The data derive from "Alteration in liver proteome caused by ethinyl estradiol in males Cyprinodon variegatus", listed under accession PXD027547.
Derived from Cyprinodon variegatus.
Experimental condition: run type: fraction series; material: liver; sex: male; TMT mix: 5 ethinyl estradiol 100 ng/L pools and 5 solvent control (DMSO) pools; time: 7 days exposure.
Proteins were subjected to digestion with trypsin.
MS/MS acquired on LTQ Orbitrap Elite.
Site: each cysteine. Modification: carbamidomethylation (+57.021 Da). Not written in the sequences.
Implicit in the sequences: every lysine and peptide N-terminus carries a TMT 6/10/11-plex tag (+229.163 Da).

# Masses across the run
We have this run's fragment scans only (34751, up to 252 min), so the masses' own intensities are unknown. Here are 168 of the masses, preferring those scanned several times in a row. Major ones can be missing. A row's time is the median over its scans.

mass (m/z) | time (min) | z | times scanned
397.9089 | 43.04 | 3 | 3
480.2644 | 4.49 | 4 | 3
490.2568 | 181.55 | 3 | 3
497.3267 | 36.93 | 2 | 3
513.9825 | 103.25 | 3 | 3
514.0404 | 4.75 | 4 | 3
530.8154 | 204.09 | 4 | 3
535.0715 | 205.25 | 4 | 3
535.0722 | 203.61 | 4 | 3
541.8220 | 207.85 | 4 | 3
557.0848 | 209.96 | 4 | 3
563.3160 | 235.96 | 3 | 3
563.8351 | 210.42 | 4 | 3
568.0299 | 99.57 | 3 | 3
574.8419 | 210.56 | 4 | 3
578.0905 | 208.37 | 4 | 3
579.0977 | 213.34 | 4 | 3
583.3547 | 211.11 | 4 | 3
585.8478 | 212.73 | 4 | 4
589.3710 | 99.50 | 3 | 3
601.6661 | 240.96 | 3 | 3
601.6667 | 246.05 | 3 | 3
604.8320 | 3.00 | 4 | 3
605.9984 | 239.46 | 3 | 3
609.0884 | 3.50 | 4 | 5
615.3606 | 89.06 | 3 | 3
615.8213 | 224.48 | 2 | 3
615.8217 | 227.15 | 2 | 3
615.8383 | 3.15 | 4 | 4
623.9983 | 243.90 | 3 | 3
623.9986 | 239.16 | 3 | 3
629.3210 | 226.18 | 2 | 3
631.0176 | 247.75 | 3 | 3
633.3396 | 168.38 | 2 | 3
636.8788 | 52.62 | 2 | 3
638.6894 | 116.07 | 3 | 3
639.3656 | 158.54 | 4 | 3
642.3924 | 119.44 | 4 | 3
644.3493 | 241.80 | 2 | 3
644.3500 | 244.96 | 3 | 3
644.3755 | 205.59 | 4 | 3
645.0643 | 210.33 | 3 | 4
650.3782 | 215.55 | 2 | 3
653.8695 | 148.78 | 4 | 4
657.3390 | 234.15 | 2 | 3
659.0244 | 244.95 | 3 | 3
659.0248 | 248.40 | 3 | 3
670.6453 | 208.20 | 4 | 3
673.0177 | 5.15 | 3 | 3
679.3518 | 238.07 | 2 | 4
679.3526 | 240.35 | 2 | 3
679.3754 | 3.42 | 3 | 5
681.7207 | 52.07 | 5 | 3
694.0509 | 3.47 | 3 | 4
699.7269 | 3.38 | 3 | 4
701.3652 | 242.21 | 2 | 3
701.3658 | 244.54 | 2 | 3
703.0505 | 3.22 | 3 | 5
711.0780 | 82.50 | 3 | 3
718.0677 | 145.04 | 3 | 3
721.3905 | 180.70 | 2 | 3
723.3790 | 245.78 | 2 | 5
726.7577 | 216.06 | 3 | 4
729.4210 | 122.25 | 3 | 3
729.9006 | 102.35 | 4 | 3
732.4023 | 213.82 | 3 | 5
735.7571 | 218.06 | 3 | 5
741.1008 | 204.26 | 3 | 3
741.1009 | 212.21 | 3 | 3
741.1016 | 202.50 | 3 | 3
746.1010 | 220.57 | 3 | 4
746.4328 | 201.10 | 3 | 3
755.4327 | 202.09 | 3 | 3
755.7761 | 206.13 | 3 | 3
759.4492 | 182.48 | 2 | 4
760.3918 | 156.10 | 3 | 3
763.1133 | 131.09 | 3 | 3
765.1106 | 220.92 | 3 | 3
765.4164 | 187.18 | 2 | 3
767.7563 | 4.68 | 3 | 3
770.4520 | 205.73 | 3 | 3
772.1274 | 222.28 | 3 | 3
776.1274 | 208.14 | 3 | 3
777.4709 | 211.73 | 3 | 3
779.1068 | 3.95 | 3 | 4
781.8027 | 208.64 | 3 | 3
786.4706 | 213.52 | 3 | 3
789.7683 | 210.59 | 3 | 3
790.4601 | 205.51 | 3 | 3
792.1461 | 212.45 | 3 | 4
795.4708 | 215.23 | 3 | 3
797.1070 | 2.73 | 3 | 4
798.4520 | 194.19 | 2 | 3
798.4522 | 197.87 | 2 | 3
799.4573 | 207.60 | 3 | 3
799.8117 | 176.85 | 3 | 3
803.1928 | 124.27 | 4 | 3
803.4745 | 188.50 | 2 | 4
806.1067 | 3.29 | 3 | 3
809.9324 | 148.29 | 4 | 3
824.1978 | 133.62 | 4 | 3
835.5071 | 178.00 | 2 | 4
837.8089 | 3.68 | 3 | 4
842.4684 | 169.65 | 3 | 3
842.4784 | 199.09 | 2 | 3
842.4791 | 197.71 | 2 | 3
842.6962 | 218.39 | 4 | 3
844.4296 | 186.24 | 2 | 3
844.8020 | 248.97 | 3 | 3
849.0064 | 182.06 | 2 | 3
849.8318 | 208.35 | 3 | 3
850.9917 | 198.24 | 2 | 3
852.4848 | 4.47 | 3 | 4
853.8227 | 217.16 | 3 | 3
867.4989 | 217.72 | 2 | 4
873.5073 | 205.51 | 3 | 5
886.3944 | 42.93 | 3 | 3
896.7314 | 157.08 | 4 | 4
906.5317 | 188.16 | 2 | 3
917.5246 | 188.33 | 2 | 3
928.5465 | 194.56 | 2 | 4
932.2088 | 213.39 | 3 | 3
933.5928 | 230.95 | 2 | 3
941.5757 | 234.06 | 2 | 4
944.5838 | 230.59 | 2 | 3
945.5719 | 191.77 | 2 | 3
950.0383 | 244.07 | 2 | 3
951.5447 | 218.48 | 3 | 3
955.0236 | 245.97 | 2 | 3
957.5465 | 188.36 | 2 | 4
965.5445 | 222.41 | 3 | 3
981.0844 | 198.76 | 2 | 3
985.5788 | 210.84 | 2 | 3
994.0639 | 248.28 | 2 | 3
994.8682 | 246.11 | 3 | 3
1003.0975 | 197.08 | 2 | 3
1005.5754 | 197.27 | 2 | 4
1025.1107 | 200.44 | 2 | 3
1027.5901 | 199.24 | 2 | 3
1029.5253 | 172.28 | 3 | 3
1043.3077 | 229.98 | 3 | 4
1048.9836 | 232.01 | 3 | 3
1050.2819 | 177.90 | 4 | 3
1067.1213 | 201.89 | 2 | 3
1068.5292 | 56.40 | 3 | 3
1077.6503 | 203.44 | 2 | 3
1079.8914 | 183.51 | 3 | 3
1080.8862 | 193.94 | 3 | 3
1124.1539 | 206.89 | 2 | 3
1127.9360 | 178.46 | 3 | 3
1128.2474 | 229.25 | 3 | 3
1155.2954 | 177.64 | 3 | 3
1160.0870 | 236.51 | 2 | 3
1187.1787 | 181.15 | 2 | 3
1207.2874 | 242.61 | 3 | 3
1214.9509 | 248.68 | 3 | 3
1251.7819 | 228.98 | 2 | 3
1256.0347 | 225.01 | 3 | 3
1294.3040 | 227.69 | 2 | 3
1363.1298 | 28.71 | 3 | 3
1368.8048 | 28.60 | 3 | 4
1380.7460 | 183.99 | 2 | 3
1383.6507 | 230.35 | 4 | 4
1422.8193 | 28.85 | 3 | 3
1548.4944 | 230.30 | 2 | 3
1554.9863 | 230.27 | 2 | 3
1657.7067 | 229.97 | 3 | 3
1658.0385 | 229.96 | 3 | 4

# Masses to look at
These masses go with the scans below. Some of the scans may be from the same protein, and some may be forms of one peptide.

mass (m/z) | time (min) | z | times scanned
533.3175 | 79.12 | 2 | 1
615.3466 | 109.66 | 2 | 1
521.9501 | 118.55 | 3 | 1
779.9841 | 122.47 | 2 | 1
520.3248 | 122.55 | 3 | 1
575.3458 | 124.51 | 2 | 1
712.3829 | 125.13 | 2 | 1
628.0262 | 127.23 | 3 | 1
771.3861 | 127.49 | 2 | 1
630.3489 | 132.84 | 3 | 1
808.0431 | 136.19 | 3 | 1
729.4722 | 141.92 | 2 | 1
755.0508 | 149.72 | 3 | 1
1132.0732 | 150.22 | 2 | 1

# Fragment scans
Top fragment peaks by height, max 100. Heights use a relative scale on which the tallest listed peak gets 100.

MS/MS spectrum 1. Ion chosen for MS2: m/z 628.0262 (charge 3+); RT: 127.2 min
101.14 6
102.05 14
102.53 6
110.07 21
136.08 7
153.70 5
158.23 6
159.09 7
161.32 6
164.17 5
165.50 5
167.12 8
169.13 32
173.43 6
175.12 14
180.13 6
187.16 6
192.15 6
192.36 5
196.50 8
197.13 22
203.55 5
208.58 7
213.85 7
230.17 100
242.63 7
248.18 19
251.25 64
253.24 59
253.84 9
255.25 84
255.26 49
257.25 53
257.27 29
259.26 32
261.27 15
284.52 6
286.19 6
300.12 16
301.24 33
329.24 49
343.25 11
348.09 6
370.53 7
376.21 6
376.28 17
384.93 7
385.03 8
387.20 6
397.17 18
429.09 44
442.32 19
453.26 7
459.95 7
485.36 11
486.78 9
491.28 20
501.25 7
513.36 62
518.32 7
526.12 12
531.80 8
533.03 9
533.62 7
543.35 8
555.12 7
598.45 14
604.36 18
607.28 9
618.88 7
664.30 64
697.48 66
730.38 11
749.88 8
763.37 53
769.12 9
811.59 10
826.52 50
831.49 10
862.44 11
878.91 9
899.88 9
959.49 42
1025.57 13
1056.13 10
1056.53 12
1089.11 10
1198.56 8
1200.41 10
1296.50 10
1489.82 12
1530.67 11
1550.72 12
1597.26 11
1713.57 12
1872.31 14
Best candidate: VLALAEPPVVGGGSGSSR [0.99]
Protein: von Willebrand factor A domain-containing protein 8 (A0A3Q2E0A9)
Ion assignments: 230.17 [whole tag], 697.48 [b5], 664.30 [y8], 513.36 [b3], 763.37 [y9], 826.52 [b6], 329.24 [b1], 959.49 [y11], 301.24 [a1], 442.32 [b2], 175.12 [y1], 102.05 [imm E], 1056.53 [y12], 485.36 [a3], 862.44 [y10], 607.28 [y7]

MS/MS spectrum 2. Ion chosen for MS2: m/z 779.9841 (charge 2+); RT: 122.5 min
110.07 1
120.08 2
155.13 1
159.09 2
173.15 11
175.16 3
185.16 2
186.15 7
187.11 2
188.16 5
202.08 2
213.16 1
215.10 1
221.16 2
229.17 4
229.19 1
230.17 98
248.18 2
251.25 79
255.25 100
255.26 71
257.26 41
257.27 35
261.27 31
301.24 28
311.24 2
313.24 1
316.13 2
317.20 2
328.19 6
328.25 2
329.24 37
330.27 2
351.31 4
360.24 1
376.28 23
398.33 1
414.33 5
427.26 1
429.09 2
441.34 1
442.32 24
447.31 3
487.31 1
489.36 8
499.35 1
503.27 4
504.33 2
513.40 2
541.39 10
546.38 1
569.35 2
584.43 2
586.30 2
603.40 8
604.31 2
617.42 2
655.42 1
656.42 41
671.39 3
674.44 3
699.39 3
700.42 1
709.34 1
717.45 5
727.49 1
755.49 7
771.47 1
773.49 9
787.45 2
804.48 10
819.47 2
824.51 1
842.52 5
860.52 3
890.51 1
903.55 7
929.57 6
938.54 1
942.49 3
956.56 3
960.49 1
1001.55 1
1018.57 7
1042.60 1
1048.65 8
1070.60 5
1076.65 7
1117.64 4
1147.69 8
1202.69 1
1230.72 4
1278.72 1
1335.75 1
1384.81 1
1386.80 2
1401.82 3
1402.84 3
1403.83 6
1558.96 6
Best candidate: VLVDVSNNLK [0.99]
Protein: STEAP family member 4 (A0A3Q2FQP2)
Ion assignments: 230.17 [whole tag], 656.42 [b4], 329.24 [b1], 301.24 [a1], 442.32 [b2], 376.28 [y1], 541.39 [b3], 804.48 [y5], 489.36 [y2], 603.40 [y3], 903.55 [y6], 1018.57 [y7], 755.49 [b5], 1558.96 [precursor], 328.19 [int. LVD], 414.33 [a2], 842.52 [b6], 717.45 [y4], 1070.60 [b8], 1117.64 [y8], 1230.72 [y9], 956.56 [b7], 513.40 [a3], 787.45 [y5-NH3], 316.13 [int. SNN], 1042.60 [a8], 727.49 [a5], 700.42 [y4-NH3], 824.51 [b6-H2O], 1001.55 [y7-NH3], 427.26 [int. LVDV], 771.47 [precursor-NH3^2], 938.54 [b7-H2O]

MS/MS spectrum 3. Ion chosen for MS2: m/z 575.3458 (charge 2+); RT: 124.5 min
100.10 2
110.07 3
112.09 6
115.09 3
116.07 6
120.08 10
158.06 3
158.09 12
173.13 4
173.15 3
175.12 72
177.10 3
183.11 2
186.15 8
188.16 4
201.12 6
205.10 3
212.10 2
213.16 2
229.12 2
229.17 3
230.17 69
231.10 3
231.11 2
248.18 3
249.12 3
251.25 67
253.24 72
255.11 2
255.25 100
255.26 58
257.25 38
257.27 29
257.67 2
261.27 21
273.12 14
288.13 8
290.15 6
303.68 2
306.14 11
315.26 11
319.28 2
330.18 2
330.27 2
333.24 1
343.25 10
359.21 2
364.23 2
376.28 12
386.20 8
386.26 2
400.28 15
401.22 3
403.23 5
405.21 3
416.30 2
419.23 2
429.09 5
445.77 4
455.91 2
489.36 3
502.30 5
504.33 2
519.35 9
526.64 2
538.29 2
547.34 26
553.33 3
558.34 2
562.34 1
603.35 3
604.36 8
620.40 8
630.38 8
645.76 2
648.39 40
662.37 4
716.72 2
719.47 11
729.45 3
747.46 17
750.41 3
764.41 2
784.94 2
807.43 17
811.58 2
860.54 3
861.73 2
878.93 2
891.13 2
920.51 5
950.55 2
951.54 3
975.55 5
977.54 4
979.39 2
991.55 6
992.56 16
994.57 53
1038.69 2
Best candidate: LGFTVLDR [0.99]
Protein: STEAP family member 4 (A0A3Q2FQP2)
Ion assignments: 175.12 [y1], 230.17 [whole tag], 648.39 [b4], 547.34 [b3], 807.43 [y7], 747.46 [b5], 400.28 [b2], 273.12 [y2-NH3], 158.09 [y1-NH3], 315.26 [a1], 719.47 [a5], 306.14 [int. GFT], 120.08 [imm F], 343.25 [b1], 519.35 [a3], 288.13 [int. GFT-H2O], 630.38 [b4-H2O], 386.20 [y3-NH3], 620.40 [a4], 112.09 [imm R-NH3], 290.15 [y2], 502.30 [y4], 403.23 [y3], 860.54 [b6], 729.45 [b5-H2O], 603.35 [y5], 405.21 [int. GFTV], 750.41 [y6]

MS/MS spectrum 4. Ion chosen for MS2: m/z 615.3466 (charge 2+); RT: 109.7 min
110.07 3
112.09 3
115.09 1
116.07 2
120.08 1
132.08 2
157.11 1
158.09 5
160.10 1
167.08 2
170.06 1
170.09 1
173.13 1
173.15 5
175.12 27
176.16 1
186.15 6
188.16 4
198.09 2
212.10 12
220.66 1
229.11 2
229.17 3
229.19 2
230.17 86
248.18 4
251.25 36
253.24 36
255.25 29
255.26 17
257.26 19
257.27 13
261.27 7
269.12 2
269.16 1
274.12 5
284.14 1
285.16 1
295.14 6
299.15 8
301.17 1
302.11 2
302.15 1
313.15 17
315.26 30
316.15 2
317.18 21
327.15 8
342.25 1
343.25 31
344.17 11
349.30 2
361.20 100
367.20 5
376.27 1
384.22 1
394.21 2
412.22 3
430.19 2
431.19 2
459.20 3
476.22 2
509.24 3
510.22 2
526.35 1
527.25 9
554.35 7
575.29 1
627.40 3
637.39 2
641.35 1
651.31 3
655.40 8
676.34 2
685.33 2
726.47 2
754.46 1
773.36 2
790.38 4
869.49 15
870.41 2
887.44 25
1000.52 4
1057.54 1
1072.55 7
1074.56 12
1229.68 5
Best candidate: LPNTVDWR [0.99]
Protein: Cathepsin L.1 (A0A3Q2D3A3)
Ion assignments: 361.20 [y2], 230.17 [whole tag], 343.25 [b1], 315.26 [a1], 175.12 [y1], 887.44 [y7], 313.15 [int. PNT], 869.49 [b6], 344.17 [y2-NH3], 527.25 [int. PNTVD], 655.40 [b4], 554.35 [b3], 295.14 [int. PNT-H2O], 1229.68 [precursor], 158.09 [y1-NH3], 790.38 [y6], 459.20 [y3-NH3], 627.40 [a4], 412.22 [int. PNTV], 112.09 [imm R-NH3], 476.22 [y3], 870.41 [y7-NH3], 773.36 [y6-NH3], 726.47 [a5], 676.34 [y5], 316.15 [int. TVD], 637.39 [b4-H2O], 430.19 [int. NTVD], 526.35 [a3], 157.11 [y1-H2O], 754.46 [b5], 575.29 [y4]

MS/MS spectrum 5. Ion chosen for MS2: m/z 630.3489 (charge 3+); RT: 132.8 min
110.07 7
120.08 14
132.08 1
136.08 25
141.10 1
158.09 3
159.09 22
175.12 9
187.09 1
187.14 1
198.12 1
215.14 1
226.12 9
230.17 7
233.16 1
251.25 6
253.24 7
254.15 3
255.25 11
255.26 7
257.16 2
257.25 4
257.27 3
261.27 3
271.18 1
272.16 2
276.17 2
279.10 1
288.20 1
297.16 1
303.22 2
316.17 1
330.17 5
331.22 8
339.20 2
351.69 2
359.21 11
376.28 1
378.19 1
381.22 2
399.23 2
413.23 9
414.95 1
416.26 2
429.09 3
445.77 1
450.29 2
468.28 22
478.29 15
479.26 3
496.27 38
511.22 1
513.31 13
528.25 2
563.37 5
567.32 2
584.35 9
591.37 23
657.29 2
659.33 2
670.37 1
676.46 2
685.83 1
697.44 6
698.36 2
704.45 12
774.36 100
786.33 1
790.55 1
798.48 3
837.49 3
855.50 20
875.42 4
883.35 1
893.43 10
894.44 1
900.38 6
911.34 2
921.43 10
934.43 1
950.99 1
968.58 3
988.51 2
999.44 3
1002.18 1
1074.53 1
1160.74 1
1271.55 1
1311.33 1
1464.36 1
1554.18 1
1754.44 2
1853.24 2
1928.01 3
Best candidate: EHYDFLGTLAPQLR [0.90]
Protein: STEAP family member 4 (A0A3Q2FQP2)
Ion assignments: 774.36 [b4], 496.27 [b2], 136.08 [imm Y], 468.28 [a2], 855.50 [y8], 120.08 [imm F], 513.31 [y4], 359.21 [b1], 921.43 [b5], 584.35 [y5], 226.12 [int. PQ], 175.12 [y1], 331.22 [a1], 110.07 [imm H], 230.17 [whole tag], 697.44 [y6], 330.17 [b3^2], 968.58 [y9], 798.48 [y7], 254.15 [int. LGT-H2O], 158.09 [y1-NH3], 837.49 [y8-H2O], 339.20 [int. PQL], 257.16 [y4^2], 272.16 [int. LGT], 416.26 [y3], 659.33 [b3], 399.23 [y3-NH3], 567.32 [y5-NH3], 279.10 [int. YD], 297.16 [int. APQ], 198.12 [int. PQ-CO], 187.14 [int. TL-CO], 271.18 [y2-NH3], 288.20 [y2], 215.14 [int. TL]

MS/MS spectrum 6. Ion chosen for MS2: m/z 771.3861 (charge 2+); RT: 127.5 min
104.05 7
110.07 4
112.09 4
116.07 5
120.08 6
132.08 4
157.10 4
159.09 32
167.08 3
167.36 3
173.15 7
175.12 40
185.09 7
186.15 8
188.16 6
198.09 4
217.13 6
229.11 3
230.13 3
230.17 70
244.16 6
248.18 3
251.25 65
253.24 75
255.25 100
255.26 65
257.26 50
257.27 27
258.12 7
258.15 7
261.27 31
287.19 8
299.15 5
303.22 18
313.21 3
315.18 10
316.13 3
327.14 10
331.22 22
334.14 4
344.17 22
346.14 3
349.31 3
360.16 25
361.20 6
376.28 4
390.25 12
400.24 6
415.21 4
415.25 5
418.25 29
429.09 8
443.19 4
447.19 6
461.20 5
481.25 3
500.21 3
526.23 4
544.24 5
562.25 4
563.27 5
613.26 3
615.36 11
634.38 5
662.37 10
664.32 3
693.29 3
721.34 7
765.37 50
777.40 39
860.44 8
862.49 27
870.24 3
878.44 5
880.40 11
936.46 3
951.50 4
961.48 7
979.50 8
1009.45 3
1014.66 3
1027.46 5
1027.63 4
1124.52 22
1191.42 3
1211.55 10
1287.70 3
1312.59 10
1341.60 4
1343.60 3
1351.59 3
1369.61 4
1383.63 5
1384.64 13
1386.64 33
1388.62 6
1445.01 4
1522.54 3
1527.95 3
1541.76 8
Best candidate: TSPFDTTMAWR [0.99]
Protein: STEAP family member 4 (A0A3Q2FQP2)
Ion assignments: 230.17 [whole tag], 765.37 [y6], 175.12 [y1], 777.40 [b5], 159.09 [imm W], 418.25 [b2], 360.16 [int. PFD], 1124.52 [y9], 331.22 [b1], 344.17 [y2-NH3], 303.22 [a1], 390.25 [a2], 880.40 [y7], 1211.55 [y10], 662.37 [b4], 1541.76 [precursor], 979.50 [b7], 860.44 [b6-H2O], 104.05 [imm M], 961.48 [b7-H2O], 361.20 [y2], 120.08 [imm F], 447.19 [int. SPFD], 400.24 [b2-H2O], 1027.46 [y8], 878.44 [b6], 461.20 [int. PFDT], 563.27 [y4], 634.38 [a4], 334.14 [int. TTM], 415.21 [y3-NH3], 562.25 [int. PFDTT], 951.50 [a7], 112.09 [imm R-NH3], 693.29 [int. PFDTTM], 664.32 [y5], 316.13 [int. TTM-H2O], 1009.45 [y8-H2O]

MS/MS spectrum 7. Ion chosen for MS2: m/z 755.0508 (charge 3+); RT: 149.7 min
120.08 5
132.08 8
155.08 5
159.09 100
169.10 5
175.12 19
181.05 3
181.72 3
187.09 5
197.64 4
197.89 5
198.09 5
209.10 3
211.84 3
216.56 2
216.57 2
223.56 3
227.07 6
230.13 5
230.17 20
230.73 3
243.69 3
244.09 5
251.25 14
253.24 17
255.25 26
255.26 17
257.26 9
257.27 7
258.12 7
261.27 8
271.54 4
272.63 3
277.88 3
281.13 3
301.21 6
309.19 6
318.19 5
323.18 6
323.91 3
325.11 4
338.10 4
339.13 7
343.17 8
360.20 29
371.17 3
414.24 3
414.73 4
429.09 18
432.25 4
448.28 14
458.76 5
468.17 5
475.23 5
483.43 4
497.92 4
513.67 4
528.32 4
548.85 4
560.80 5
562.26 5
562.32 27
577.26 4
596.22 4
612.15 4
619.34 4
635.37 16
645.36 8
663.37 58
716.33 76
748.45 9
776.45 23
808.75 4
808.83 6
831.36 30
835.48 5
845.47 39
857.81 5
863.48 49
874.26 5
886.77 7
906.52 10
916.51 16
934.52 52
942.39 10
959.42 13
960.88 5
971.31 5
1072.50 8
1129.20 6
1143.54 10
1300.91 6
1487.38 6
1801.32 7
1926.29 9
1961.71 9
Best candidate: AFNTLSAWALQN(deam)GPSDANR [0.99]
Protein: STEAP family member 4 (A0A3Q2FQP2)
Ion assignments: 159.09 [imm W], 716.33 [y7], 663.37 [b4], 934.52 [b7], 863.48 [b6], 845.47 [b6-H2O], 831.36 [y8], 360.20 [y3], 562.32 [b3], 776.45 [b5], 230.17 [whole tag], 175.12 [y1], 916.51 [b7-H2O], 635.37 [a4], 448.28 [b2], 959.42 [y9], 1143.54 [y11], 906.52 [a7], 942.39 [y9-NH3], 748.45 [a5], 1072.50 [y10], 645.36 [b4-H2O], 343.17 [y3-NH3], 258.12 [int. AW], 301.21 [b1], 120.08 [imm F], 835.48 [a6], 244.09 [int. QN(deam)], 230.13 [int. AW-CO], 475.23 [y4], 562.26 [y5], 155.08 [int. GP], 272.63 [y5-H2O^2]

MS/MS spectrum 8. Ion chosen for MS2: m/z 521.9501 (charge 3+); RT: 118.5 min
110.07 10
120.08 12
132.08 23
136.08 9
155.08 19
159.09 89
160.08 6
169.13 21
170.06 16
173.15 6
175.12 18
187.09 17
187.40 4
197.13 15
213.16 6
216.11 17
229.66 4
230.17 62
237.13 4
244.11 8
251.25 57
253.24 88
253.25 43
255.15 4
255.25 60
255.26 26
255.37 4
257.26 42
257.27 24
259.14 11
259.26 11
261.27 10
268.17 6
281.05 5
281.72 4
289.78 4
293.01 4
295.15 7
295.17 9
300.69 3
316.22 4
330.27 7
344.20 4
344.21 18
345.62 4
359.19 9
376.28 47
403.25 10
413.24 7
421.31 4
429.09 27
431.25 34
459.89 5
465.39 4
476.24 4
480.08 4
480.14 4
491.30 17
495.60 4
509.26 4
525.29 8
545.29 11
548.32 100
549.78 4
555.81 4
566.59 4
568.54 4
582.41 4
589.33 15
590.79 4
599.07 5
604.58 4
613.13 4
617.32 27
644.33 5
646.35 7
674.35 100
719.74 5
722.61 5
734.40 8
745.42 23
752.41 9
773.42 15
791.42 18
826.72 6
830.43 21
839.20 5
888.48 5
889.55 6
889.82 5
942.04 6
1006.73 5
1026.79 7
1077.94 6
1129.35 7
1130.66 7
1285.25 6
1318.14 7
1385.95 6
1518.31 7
Best candidate: NSWGVGWGDK [0.99]
Protein: Cathepsin L.1 (A0A3Q2D3A3)
Ion assignments: 548.32 [y3], 674.35 [b4], 159.09 [imm W], 230.17 [whole tag], 376.28 [y1], 431.25 [b2], 617.32 [b3], 745.42 [a5], 830.43 [b6], 344.21 [b1], 791.42 [y5], 491.30 [y2], 773.42 [b5], 589.33 [a3], 403.25 [a2], 359.19 [y4-NH3^2], 734.40 [y4], 413.24 [b2-H2O], 646.35 [a4], 316.22 [a1]

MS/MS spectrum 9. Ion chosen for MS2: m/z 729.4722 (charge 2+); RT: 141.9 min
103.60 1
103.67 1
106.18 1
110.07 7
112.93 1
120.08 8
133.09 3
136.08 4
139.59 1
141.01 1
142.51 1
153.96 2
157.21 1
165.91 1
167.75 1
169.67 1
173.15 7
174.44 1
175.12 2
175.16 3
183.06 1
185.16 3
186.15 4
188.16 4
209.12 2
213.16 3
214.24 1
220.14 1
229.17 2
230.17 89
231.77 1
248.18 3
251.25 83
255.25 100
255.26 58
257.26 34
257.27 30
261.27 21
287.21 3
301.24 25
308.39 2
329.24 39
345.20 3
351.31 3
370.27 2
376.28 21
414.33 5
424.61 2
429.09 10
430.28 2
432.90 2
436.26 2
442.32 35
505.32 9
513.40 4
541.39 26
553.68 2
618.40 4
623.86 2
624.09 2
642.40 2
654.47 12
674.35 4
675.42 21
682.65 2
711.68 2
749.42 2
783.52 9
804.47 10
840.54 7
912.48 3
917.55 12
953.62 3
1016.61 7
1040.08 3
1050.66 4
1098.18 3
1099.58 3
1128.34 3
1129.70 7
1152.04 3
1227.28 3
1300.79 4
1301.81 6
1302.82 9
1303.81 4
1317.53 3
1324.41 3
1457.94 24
Best candidate: VLVLEGLEK [0.99]
Protein: von Willebrand factor A domain-containing protein 8 (A0A3Q2E0A9)
Ion assignments: 230.17 [whole tag], 329.24 [b1], 442.32 [b2], 541.39 [b3], 301.24 [a1], 1457.94 [precursor], 376.28 [y1], 675.42 [y4], 917.55 [y6], 654.47 [b4], 804.47 [y5], 505.32 [y2], 783.52 [b5], 1129.70 [y8], 840.54 [b6], 1016.61 [y7], 414.33 [a2], 513.40 [a3], 618.40 [y3], 953.62 [b7]

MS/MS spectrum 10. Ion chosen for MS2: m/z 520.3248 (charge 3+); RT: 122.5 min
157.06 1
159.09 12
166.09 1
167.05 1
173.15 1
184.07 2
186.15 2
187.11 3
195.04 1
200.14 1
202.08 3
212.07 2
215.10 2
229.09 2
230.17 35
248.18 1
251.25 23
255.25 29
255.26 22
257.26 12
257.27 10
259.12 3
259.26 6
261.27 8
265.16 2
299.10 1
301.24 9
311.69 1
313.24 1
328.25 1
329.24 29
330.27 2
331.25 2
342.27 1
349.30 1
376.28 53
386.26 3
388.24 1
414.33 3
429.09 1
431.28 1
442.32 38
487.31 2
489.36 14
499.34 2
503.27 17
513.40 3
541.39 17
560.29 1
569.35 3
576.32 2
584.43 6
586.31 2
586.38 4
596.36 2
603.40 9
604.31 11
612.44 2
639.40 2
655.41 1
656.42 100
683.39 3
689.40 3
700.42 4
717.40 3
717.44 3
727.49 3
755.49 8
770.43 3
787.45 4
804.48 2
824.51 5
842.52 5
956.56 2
The same neutral mass as scan 2, at another charge and at about the same time. Recurring here: scan 2's b5, b6, b7, y1, y2, y3, y4 and y5.
Best candidate: VLVDVSNNLK [0.99]
Protein: STEAP family member 4 (A0A3Q2FQP2)
Ion assignments: 656.42 [b4], 376.28 [y1], 442.32 [b2], 230.17 [whole tag], 329.24 [b1], 541.39 [b3], 489.36 [y2], 301.24 [a1], 603.40 [y3], 755.49 [b5], 842.52 [b6], 824.51 [b6-H2O], 586.38 [y3-NH3], 787.45 [y5-NH3], 700.42 [y4-NH3], 414.33 [a2], 187.11 [int. VS], 202.08 [int. SN], 717.44 [y4], 513.40 [a3], 727.49 [a5], 804.48 [y5], 229.09 [int. NN], 956.56 [b7], 184.07 [int. SN-H2O], 215.10 [int. VD]

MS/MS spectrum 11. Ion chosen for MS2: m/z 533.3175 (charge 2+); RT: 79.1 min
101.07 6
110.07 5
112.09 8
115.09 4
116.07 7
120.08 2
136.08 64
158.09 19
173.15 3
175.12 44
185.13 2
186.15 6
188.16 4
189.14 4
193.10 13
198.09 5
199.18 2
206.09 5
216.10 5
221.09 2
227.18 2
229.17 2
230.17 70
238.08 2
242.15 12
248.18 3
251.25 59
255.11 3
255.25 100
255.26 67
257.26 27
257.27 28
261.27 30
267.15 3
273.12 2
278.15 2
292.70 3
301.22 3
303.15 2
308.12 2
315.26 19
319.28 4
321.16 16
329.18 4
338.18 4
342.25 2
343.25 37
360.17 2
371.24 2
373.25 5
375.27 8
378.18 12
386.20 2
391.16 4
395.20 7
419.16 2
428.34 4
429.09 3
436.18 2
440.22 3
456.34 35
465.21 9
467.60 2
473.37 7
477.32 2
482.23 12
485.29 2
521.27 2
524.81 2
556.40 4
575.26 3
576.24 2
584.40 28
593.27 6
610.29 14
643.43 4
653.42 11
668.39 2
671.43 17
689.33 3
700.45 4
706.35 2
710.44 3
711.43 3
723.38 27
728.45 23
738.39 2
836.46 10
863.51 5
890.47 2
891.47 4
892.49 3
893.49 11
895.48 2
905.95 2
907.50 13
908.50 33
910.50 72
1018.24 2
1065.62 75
Best candidate: LLQSGYR [0.99]
Protein: STEAP family member 4 (A0A3Q2FQP2)
Ion assignments: 1065.62 [precursor], 230.17 [whole tag], 136.08 [imm Y], 175.12 [y1], 343.25 [b1], 456.34 [b2], 584.40 [b3], 723.38 [y6], 728.45 [b5], 315.26 [a1], 158.09 [y1-NH3], 671.43 [b4], 321.16 [y2-NH3], 610.29 [y5], 482.23 [y4], 378.18 [y3-NH3], 653.42 [b4-H2O], 465.21 [y4-NH3], 112.09 [imm R-NH3], 395.20 [y3], 593.27 [y5-NH3], 101.07 [imm Q], 329.18 [int. LQS], 338.18 [y2], 556.40 [a3], 428.34 [a2], 700.45 [a5], 643.43 [a4], 711.43 [b5-NH3], 255.11 [int. QSG-H2O], 710.44 [b5-H2O], 706.35 [y6-NH3], 308.12 [int. SGY], 386.20 [int. LQSG], 273.12 [int. QSG], 524.81 [precursor-NH3^2], 436.18 [int. QSGY]

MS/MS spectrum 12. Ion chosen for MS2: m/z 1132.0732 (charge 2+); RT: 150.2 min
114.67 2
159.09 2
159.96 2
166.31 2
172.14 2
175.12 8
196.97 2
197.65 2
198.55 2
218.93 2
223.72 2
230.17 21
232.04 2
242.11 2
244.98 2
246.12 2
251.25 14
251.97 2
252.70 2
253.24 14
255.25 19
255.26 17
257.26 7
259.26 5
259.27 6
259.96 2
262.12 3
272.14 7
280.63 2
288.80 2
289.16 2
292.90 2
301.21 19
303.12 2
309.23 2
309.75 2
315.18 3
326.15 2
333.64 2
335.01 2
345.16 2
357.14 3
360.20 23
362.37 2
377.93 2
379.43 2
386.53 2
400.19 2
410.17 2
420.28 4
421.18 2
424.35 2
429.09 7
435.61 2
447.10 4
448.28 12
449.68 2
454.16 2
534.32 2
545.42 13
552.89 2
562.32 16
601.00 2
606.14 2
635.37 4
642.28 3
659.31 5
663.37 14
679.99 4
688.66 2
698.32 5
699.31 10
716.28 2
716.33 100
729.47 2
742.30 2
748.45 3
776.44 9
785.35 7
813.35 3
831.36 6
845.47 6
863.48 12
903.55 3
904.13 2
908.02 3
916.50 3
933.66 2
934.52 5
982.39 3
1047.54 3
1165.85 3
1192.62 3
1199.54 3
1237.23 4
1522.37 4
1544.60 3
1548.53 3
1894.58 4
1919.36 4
Same neutral mass as scan 7, in a different charge state and at about the same time. The peaks in common include that scan's b4, b5, b6, b7, y1, y3, y7 and y8.
Best candidate: AFNTLSAWALQN(deam)GPSDANR [0.90]
Protein: STEAP family member 4 (A0A3Q2FQP2)
Ion assignments: 716.33 [y7], 360.20 [y3], 230.17 [whole tag], 301.21 [b1], 562.32 [b3], 663.37 [b4], 448.28 [b2], 863.48 [b6], 699.31 [y7-NH3], 776.44 [b5], 175.12 [y1], 272.14 [y2-NH3], 831.36 [y8], 845.47 [b6-H2O], 659.31 [y6], 934.52 [b7], 698.32 [y7-H2O], 635.37 [a4], 420.28 [a2], 262.12 [int. FN], 357.14 [int. N(deam)GPS], 813.35 [y8-H2O], 916.50 [b7-H2O], 642.28 [y6-NH3], 748.45 [a5], 534.32 [a3], 289.16 [y2], 159.09 [imm W], 242.11 [int. GPS], 345.16 [int. SAW]

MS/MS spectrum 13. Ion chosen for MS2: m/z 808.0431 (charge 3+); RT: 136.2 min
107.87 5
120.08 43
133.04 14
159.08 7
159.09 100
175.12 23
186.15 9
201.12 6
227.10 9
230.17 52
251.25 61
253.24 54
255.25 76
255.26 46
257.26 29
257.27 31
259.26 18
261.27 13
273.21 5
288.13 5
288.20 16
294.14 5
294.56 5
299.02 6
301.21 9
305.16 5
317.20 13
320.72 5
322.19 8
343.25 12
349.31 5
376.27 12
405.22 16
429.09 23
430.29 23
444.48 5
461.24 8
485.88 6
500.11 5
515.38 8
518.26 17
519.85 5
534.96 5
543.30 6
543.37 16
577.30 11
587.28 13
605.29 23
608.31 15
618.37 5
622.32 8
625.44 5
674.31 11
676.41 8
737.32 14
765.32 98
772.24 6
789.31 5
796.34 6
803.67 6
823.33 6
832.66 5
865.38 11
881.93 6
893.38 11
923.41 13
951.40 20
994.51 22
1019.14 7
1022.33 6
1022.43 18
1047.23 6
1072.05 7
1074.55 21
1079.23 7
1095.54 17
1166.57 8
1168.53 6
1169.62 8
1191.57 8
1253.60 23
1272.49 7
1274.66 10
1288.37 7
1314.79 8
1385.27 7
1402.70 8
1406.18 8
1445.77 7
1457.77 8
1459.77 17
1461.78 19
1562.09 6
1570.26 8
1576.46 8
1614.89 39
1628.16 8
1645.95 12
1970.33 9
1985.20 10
Best candidate: ACGSCWAFSATGSLEGQTFR [0.99]
Protein: Cathepsin L.1 (A0A3Q2D3A3)
Ion assignments: 159.09 [imm W], 765.32 [b5], 230.17 [whole tag], 120.08 [imm F], 605.29 [b4], 1253.60 [y12], 175.12 [y1], 994.51 [y9], 951.40 [b6], 1022.43 [b7], 518.26 [b3], 1095.54 [y10], 405.22 [y3-H2O], 608.31 [y5], 737.32 [a5], 133.04 [imm C(cam)], 923.41 [a6], 587.28 [b4-H2O], 577.30 [a4], 301.21 [b1], 461.24 [b2], 322.19 [y2], 1166.57 [y11], 273.21 [a1], 305.16 [y2-NH3]

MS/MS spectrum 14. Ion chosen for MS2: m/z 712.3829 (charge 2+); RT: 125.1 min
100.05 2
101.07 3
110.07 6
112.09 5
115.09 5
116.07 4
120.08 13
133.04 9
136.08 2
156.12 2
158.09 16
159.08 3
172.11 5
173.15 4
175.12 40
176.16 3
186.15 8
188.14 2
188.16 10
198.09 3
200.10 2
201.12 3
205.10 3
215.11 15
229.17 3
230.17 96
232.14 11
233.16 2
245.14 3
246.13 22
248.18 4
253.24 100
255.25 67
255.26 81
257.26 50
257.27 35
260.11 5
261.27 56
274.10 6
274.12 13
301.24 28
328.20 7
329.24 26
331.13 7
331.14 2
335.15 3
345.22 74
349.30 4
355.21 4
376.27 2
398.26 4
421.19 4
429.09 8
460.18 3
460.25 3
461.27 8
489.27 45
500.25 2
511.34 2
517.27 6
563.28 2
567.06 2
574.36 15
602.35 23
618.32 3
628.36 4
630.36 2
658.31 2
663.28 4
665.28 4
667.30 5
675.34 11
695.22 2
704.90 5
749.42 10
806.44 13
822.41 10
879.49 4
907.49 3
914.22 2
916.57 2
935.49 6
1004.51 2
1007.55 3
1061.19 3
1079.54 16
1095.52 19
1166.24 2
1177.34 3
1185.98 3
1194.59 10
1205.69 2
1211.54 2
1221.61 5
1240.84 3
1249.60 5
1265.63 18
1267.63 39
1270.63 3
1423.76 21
Best candidate: VCIFGTGDLGR [0.99]
Protein: STEAP family member 4 (A0A3Q2FQP2)
Ion assignments: 230.17 [whole tag], 345.22 [y3], 489.27 [b2], 175.12 [y1], 301.24 [a1], 329.24 [b1], 602.35 [b3], 1423.76 [precursor], 1095.52 [y10], 1079.54 [b8], 158.09 [y1-NH3], 215.11 [y2-NH3], 574.36 [a3], 806.44 [b5], 120.08 [imm F], 675.34 [y7], 232.14 [y2], 822.41 [y8], 749.42 [b4], 133.04 [imm C(cam)], 461.27 [a2], 328.20 [y3-NH3], 331.13 [int. GTGD], 274.10 [int. TGD], 935.49 [y9], 517.27 [y5], 112.09 [imm R-NH3], 879.49 [a6], 421.19 [int. CIF], 907.49 [b6], 618.32 [y6], 460.25 [y4], 658.31 [y7-NH3], 500.25 [y5-NH3]

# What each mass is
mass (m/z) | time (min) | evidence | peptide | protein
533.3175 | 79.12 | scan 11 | LLQSGYR | STEAP family member 4 (A0A3Q2FQP2)
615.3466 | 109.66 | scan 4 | LPNTVDWR | Cathepsin L.1 (A0A3Q2D3A3)
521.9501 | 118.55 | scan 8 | NSWGVGWGDK | Cathepsin L.1 (A0A3Q2D3A3)
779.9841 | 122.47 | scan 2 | VLVDVSNNLK | STEAP family member 4 (A0A3Q2FQP2)
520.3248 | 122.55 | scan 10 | VLVDVSNNLK | STEAP family member 4 (A0A3Q2FQP2)
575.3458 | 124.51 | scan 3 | LGFTVLDR | STEAP family member 4 (A0A3Q2FQP2)
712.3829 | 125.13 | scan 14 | VCIFGTGDLGR | STEAP family member 4 (A0A3Q2FQP2)
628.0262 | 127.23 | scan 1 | VLALAEPPVVGGGSGSSR | von Willebrand factor A domain-containing protein 8 (A0A3Q2E0A9)
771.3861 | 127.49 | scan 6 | TSPFDTTMAWR | STEAP family member 4 (A0A3Q2FQP2)
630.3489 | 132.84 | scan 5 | EHYDFLGTLAPQLR | STEAP family member 4 (A0A3Q2FQP2)
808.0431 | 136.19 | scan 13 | ACGSCWAFSATGSLEGQTFR | Cathepsin L.1 (A0A3Q2D3A3)
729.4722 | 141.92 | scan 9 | VLVLEGLEK | von Willebrand factor A domain-containing protein 8 (A0A3Q2E0A9)
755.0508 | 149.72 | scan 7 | AFNTLSAWALQN(deam)GPSDANR | STEAP family member 4 (A0A3Q2FQP2)
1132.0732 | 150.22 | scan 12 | AFNTLSAWALQN(deam)GPSDANR | STEAP family member 4 (A0A3Q2FQP2)

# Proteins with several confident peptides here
- Scans 1 and 9: 2 peptides of von Willebrand factor A domain-containing protein 8 (A0A3Q2E0A9). These scans cover residues 102-110 and 499-516 of its 1751 residues.
- Scans 2, 3, 5, 6, 7, 10, 11, 12 and 14: 7 peptides of STEAP family member 4 (A0A3Q2FQP2). These scans cover residues 26-36, 42-48, 88-101, 104-113, 137-155, 177-184 and 338-348 of its 472 residues.
- Scans 4, 8 and 13: 3 peptides of Cathepsin L.1 (A0A3Q2D3A3). These scans cover residues 118-125, 138-157 and 301-310 of its 334 residues.